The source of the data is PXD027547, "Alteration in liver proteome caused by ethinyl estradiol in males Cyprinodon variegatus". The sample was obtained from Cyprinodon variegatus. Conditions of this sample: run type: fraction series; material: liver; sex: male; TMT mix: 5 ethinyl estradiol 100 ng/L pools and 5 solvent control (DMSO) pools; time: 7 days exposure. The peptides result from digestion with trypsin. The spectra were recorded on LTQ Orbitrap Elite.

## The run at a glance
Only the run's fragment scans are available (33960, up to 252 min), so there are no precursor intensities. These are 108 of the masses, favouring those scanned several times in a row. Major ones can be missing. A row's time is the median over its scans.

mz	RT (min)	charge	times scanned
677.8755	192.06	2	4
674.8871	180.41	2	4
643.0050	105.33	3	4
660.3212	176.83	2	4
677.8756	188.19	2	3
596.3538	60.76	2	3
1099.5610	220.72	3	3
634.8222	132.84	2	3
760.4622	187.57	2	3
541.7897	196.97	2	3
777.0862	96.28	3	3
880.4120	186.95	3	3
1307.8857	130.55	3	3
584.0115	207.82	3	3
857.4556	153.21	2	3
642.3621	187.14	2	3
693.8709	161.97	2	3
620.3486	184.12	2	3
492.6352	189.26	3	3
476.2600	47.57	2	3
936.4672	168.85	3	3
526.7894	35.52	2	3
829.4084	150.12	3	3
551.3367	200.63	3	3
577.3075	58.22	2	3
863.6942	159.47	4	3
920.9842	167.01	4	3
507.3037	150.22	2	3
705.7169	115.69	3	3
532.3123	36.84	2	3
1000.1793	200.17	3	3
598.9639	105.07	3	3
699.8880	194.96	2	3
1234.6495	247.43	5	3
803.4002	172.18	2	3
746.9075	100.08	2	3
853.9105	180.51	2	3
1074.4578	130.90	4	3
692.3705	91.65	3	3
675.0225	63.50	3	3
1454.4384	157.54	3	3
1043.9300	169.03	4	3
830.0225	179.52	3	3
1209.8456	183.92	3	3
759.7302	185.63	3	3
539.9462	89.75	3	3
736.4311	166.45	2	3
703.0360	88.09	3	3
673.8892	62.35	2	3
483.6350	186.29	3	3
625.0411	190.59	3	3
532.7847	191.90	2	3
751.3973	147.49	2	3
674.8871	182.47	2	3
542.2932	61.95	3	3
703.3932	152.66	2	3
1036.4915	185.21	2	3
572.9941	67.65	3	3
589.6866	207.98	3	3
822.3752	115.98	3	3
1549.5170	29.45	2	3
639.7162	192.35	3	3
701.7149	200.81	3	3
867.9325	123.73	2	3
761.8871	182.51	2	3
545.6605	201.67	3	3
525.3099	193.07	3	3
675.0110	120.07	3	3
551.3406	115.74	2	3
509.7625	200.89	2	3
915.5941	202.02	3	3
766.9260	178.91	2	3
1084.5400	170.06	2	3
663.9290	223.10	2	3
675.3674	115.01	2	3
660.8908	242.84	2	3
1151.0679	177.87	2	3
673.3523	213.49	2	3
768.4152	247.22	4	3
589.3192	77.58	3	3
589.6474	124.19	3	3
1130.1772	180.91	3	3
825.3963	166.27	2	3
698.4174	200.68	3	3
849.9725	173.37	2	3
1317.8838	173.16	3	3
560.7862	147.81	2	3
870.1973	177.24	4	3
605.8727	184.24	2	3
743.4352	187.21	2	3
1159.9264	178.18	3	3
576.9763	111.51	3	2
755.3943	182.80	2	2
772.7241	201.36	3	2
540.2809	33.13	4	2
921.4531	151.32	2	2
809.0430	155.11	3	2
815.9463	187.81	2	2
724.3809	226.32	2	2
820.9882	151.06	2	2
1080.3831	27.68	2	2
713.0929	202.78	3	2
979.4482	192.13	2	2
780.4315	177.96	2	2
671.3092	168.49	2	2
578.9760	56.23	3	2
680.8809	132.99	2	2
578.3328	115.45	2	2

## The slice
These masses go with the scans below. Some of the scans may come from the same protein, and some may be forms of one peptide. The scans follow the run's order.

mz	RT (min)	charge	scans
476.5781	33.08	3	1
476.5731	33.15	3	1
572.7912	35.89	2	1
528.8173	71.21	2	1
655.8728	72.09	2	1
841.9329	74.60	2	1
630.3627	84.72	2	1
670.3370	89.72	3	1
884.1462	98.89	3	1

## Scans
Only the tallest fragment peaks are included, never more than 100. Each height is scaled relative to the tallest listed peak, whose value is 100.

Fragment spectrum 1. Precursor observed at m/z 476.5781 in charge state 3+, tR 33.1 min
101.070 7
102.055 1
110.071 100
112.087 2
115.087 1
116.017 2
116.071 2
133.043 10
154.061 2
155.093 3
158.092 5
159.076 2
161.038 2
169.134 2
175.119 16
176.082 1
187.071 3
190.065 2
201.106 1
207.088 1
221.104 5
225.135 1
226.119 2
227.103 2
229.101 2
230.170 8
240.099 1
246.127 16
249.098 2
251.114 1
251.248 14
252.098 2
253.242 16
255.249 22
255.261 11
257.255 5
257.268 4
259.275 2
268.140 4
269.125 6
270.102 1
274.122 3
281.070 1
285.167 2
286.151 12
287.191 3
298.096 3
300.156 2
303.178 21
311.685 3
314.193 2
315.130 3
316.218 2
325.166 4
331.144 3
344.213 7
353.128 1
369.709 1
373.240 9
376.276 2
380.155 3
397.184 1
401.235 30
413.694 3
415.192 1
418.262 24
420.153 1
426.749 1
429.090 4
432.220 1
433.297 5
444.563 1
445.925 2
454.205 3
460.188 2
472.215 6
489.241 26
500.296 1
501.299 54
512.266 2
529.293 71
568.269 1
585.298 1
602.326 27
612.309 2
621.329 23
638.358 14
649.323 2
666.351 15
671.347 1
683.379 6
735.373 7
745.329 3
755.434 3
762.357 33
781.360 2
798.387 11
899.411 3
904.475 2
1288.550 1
What it could be: {"[+229.1629]-GGGQHC[+57.0215]IGEQR": "fairly confident"}
Assigned peaks: 101.07: immonium Q, 102.06: immonium E, 110.07: immonium H, 112.09: immonium R-NH3, 133.04: immonium C(cam), 158.09: y1-NH3, 159.08: internal GE-CO, 175.12: y1, 187.07: internal GE, 230.17: cleaved tag, 246.13: internal C[+57.0215]I-CO, 270.10: internal HC[+57.0215]-CO, 274.12: internal C[+57.0215]I, 285.17: y2-H2O, 286.15: y2-NH3, 287.19: b1, 298.10: internal HC[+57.0215], 300.16: internal IGE, 303.18: y2, 315.13: internal GEQ, 316.22: a2, 325.17: b5-NH3++, 331.14: internal C[+57.0215]IG, 344.21: b2, 373.24: a3, 401.24: b3, 413.69: b6++, 415.19: y3-NH3, 432.22: y3, 460.19: internal C[+57.0215]IGE, 472.22: y4-NH3, 489.24: y4, 501.30: a4, 512.27: b4-NH3, 529.29: b4, 585.30: y5-NH3, 602.33: y5, 638.36: a5, 649.32: b5-NH3, 666.35: b5, 745.33: y6-NH3, 762.36: y6, 899.41: y7

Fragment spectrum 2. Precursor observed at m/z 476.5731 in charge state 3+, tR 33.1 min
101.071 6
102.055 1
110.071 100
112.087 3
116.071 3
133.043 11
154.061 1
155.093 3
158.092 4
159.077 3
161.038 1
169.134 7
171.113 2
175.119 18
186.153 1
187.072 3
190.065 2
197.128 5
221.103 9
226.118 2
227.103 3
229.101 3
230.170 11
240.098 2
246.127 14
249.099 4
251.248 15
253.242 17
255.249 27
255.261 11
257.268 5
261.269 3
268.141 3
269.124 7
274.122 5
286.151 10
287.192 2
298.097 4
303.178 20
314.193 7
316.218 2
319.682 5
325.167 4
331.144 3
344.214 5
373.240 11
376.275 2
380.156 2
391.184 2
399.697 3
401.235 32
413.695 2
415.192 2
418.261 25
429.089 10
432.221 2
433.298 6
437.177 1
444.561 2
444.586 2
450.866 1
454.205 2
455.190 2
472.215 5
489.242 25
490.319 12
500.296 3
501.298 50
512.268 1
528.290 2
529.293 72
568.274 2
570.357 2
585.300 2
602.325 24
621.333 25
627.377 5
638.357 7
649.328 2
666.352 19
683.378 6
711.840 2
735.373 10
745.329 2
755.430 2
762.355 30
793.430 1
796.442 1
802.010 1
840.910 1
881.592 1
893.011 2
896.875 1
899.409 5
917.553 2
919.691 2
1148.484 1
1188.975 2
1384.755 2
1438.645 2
The same precursor as scan 1 and at about the same time. Recurring here: scan 1's b6++, y1, y2, y3, y4, y5, y6 and y7.
What it could be: {"[+229.1629]-GGGQHC[+57.0215]IGEQR": "confident"}
Assigned peaks: 101.07: immonium Q, 102.06: immonium E, 110.07: immonium H, 112.09: immonium R-NH3, 133.04: immonium C(cam), 158.09: y1-NH3, 159.08: internal GE-CO, 171.11: internal IG, 175.12: y1, 187.07: internal GE, 230.17: cleaved tag, 246.13: internal C[+57.0215]I-CO, 274.12: internal C[+57.0215]I, 286.15: y2-NH3, 287.19: b1, 298.10: internal HC[+57.0215], 303.18: y2, 316.22: a2, 325.17: b5-NH3++, 331.14: internal C[+57.0215]IG, 344.21: b2, 373.24: a3, 401.24: b3, 413.70: b6++, 415.19: y3-NH3, 432.22: y3, 472.22: y4-NH3, 489.24: y4, 501.30: a4, 512.27: b4-NH3, 529.29: b4, 585.30: y5-NH3, 602.33: y5, 638.36: a5, 649.33: b5-NH3, 666.35: b5, 745.33: y6-NH3, 762.36: y6, 899.41: y7

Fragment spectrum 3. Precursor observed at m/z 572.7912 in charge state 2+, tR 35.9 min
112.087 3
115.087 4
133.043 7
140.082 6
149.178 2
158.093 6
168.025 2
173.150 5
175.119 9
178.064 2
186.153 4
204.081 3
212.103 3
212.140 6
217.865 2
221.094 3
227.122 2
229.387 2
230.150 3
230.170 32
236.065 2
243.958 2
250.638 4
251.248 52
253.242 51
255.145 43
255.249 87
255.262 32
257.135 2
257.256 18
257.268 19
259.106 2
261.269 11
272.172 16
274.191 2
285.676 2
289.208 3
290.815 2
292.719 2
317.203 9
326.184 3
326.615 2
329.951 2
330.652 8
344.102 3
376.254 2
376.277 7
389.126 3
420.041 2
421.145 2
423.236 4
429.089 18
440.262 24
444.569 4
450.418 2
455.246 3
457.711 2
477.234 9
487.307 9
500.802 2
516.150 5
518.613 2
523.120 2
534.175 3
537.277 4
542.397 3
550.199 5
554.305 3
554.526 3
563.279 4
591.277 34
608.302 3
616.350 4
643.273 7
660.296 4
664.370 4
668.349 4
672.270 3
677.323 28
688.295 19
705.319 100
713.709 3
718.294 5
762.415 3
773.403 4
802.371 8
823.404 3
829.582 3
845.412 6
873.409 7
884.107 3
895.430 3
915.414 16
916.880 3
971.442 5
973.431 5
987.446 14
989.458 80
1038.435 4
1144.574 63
What it could be: {"[+229.1629]-SC[+57.0215]NNPAPR": "confident"}
Assigned peaks: 112.09: immonium R-NH3, 133.04: immonium C(cam), 158.09: y1-NH3, 175.12: y1, 230.17: cleaved tag, 255.15: y2-NH3, 272.17: y2, 289.21: a1, 317.20: b1, 326.18: y3-NH3, 389.13: internal C[+57.0215]NN, 423.24: y4-NH3, 440.26: y4, 477.23: b2, 537.28: y5-NH3, 554.31: y5, 563.28: a3, 591.28: b3, 668.35: y6, 677.32: a4, 688.30: b4-NH3, 705.32: b4, 802.37: b5, 845.41: a6, 873.41: b6, 1144.57: p

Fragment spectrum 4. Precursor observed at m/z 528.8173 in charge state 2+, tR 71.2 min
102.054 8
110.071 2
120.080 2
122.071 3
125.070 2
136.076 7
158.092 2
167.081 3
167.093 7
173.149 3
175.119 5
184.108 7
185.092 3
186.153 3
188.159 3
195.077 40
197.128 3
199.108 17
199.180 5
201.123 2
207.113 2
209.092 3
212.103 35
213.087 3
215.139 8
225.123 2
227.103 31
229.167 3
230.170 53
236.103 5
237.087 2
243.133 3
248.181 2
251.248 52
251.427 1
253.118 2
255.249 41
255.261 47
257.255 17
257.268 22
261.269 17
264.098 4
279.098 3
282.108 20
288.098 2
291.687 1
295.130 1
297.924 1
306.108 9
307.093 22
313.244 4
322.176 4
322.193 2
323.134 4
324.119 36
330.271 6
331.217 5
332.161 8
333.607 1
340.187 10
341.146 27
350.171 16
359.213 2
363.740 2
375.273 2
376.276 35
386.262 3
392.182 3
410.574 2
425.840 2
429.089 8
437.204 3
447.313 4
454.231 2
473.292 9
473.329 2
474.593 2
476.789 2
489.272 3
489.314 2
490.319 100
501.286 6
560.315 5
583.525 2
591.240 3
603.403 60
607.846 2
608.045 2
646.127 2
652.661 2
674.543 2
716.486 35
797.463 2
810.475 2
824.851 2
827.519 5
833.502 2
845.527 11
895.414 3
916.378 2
What it could be: {"NPELINK[+229.1629]": "fairly confident"}
Assigned peaks: 102.05: immonium E, 184.11: a2, 195.08: b2-NH3, 199.11: internal PE-CO, 209.09: internal PE-H2O, 212.10: b2, 215.14: internal EL-CO, 225.12: internal EL-H2O, 227.10: internal PE, 230.17: cleaved tag, 243.13: internal EL, 322.18: internal PEL-H2O, 323.13: b3-H2O, 324.12: b3-NH3, 340.19: internal PEL, 341.15: b3, 376.28: y1, 437.20: b4-NH3, 454.23: b4, 473.29: y2-NH3, 490.32: y2, 603.40: y3, 716.49: y4, 827.52: y5-H2O, 845.53: y5

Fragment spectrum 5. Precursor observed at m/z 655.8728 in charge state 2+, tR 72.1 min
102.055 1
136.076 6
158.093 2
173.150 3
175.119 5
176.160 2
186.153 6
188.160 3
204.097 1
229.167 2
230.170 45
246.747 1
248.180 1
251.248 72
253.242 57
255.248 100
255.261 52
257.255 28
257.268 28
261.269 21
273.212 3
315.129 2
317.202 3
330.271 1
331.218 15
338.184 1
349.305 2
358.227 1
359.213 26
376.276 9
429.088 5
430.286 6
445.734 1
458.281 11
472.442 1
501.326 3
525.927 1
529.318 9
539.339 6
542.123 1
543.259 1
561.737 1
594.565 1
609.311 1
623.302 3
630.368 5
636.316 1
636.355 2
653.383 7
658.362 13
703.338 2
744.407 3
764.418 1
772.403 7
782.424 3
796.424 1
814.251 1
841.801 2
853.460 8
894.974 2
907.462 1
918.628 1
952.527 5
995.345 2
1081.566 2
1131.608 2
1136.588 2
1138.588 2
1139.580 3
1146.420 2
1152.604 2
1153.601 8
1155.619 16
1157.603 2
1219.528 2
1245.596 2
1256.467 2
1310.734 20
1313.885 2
What it could be: {"[+229.1629]-EVAENYK[+229.1629]": "confident"}
Assigned peaks: 102.06: immonium E, 136.08: immonium Y, 230.17: cleaved tag, 331.22: a1, 359.21: b1, 376.28: y1, 430.29: a2, 458.28: b2, 501.33: a3, 529.32: b3, 539.34: y2, 630.37: a4, 636.36: y3-NH3, 653.38: y3, 658.36: b4, 744.41: a5, 764.42: y4-H2O, 772.40: b5, 782.42: y4, 853.46: y5, 952.53: y6, 1310.73: p

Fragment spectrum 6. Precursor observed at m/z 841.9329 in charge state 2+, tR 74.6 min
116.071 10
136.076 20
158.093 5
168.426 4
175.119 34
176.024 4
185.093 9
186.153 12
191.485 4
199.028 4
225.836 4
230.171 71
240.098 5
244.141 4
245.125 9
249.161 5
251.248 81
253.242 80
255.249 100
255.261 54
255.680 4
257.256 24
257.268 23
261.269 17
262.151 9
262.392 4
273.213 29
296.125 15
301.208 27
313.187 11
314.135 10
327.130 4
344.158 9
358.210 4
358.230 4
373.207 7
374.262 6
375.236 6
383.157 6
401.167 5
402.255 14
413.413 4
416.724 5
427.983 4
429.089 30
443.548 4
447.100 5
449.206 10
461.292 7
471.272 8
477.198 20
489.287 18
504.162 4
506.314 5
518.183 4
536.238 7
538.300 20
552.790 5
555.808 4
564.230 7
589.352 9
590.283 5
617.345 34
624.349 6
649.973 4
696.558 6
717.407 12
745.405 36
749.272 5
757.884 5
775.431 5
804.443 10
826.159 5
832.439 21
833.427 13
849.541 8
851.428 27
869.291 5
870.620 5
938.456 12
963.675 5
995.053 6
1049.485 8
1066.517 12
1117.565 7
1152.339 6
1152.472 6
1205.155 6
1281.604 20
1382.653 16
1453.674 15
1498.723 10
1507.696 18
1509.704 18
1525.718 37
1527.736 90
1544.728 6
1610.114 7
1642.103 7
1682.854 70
What it could be: {"[+229.1629]-ATSQQSPSEYISR": "confident"}
Assigned peaks: 136.08: immonium Y, 158.09: y1-NH3, 175.12: y1, 230.17: cleaved tag, 244.14: y2-H2O, 245.13: y2-NH3, 262.15: y2, 273.21: a1, 296.13: internal PSE-H2O, 301.21: b1, 314.14: internal PSE, 344.16: internal SQQ, 358.21: y3-NH3, 374.26: a2, 375.24: y3, 401.17: internal SPSE, 402.26: b2, 461.29: a3, 471.27: b3-H2O, 477.20: internal PSEY, 489.29: b3, 538.30: y4, 589.35: a4, 590.28: internal PSEYI, 617.35: b4, 717.41: a5, 745.41: b5, 804.44: a6, 832.44: b6, 833.43: p-NH3++, 851.43: y7, 938.46: y8, 1049.49: y9-NH3, 1066.52: y9, 1281.60: y11, 1382.65: y12, 1682.85: p

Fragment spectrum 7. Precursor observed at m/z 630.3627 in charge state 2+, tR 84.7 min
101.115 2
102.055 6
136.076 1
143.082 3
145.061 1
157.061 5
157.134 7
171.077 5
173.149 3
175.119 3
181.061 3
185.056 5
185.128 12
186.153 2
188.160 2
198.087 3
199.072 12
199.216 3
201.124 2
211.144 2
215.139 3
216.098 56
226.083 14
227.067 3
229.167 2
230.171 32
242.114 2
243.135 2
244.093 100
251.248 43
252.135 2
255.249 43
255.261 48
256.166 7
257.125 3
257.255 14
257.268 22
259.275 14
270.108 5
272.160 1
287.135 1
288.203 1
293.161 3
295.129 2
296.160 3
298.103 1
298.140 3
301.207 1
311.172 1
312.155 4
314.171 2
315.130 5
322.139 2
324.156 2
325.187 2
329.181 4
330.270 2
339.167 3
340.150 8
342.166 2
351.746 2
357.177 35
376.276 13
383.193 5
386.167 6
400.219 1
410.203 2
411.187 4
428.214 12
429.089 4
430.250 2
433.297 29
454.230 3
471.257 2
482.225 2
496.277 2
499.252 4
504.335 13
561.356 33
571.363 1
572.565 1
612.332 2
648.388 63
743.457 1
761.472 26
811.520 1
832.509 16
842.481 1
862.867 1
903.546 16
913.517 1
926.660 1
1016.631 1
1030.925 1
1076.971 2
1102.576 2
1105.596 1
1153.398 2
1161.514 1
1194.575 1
What it could be: {"NEIAALSGAGK[+229.1629]": "confident"}
Assigned peaks: 102.06: immonium E, 143.08: internal AA, 145.06: internal SG, 157.13: internal IA-CO, 185.13: internal IA, 201.12: internal LS, 215.14: internal EI-CO, 216.10: a2, 226.08: b2-H2O, 227.07: b2-NH3, 230.17: cleaved tag, 243.14: internal EI, 244.09: b2, 256.17: internal IAA, 272.16: internal ALS, 296.16: internal EIA-H2O, 314.17: internal EIA, 329.18: a3, 339.17: b3-H2O, 340.15: b3-NH3, 357.18: b3, 376.28: y1, 400.22: a4, 410.20: b4-H2O, 411.19: b4-NH3, 428.21: b4, 433.30: y2, 471.26: a5, 482.23: b5-NH3, 499.25: b5, 504.34: y3, 561.36: y4, 612.33: b6, 648.39: y5, 743.46: y6-H2O, 761.47: y6, 832.51: y7, 903.55: y8, 1016.63: y9

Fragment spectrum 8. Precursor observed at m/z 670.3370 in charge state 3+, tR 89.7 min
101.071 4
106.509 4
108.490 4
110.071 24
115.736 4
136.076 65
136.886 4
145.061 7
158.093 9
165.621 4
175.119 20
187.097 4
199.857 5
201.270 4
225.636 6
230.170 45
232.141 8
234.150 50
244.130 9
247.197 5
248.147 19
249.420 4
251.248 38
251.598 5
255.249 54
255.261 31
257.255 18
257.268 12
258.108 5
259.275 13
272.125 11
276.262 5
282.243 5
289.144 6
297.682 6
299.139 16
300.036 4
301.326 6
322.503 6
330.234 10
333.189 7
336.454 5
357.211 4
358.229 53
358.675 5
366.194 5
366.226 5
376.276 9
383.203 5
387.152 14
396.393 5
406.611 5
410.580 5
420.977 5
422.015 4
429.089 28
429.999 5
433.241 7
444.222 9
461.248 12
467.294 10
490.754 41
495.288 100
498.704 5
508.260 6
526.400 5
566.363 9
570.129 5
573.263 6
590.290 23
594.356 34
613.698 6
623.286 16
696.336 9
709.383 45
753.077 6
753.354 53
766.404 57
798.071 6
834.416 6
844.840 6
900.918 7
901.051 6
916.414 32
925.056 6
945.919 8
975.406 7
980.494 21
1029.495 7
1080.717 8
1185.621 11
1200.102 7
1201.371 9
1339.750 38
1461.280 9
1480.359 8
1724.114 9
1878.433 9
What it could be: {"[+229.1629]-QHVN[+0.9840]GVDLYYEQTGR": "confident"}
Assigned peaks: 101.07: immonium Q, 110.07: immonium H, 136.08: immonium Y, 158.09: y1-NH3, 175.12: y1, 230.17: cleaved tag, 232.14: y2, 248.15: b2++, 258.11: internal EQ, 272.13: internal VN[+0.9840]G, 297.68: b3++, 330.23: a1, 333.19: y3, 358.23: b1, 387.15: internal N[+0.9840]GVD, 433.24: b6++, 444.22: y4-NH3, 461.25: y4, 467.29: a2, 490.75: b7++, 495.29: b2, 566.36: a3, 573.26: y5-NH3, 590.29: y5, 594.36: b3, 709.38: b4, 753.35: y6, 766.40: b5, 916.41: y7, 980.49: b7, 1029.50: y8

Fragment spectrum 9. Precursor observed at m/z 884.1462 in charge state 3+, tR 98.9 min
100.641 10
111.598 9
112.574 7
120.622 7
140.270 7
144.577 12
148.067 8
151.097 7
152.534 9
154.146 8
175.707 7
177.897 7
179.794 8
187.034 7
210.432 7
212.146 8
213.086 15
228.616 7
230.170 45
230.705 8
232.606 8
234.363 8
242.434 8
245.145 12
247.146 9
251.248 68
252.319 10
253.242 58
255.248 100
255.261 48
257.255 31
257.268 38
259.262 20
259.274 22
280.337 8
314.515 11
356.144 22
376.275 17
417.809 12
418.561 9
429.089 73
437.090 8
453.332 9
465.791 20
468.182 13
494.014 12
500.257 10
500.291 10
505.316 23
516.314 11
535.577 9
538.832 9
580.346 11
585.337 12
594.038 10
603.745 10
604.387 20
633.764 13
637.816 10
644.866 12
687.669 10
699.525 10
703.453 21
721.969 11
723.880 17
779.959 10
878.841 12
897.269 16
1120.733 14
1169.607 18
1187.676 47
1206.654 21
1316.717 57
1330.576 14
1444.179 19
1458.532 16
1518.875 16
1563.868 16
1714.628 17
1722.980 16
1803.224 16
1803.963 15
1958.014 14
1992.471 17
What it could be: {"[+229.1629]-K[+229.1629]ENQTQEEPEEFVVEK[+229.1629]": "fairly confident"}
Assigned peaks: 230.17: cleaved tag, 376.28: y1, 505.32: y2, 585.34: b6-H2O++, 604.39: y3, 703.45: y4, 1187.68: b6, 1316.72: b7

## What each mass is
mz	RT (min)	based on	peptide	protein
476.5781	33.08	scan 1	[+229.1629]-GGGQHC[+57.0215]IGEQR	Complement component C7 (A0A3Q2E5W8)
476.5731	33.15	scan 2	[+229.1629]-GGGQHC[+57.0215]IGEQR	Complement component C7 (A0A3Q2E5W8)
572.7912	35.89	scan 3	[+229.1629]-SC[+57.0215]NNPAPR	Complement component C7 (A0A3Q2E5W8)
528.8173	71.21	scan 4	NPELINK[+229.1629]	BPHL
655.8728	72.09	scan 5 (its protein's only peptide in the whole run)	[+229.1629]-EVAENYK[+229.1629]	IDH3A (rests on one peptide)
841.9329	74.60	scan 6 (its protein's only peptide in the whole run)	[+229.1629]-ATSQQSPSEYISR	trypsin (A0A3Q2G8B8) (rests on one peptide)
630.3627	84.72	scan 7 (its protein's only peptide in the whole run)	NEIAALSGAGK[+229.1629]	ATP synthase subunit gamma (A0A3Q2DDK9) (rests on one peptide)
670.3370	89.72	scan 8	[+229.1629]-QHVN[+0.9840]GVDLYYEQTGR	BPHL
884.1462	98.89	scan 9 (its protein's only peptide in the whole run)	[+229.1629]-K[+229.1629]ENQTQEEPEEFVVEK[+229.1629]	Heterochromatin protein 1 (A0A3Q2DZC7) (rests on one peptide)

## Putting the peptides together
- Scans 1, 2 and 3: 2 peptides of Complement component C7 (A0A3Q2E5W8). These scans cover residues 454-472 of its 754 residues.
- Scans 4 and 8: 2 peptides of Biphenyl hydrolase like (BPHL, A0A3Q2G0Q8). These scans cover residues 36-50 and 144-150 of its 284 residues.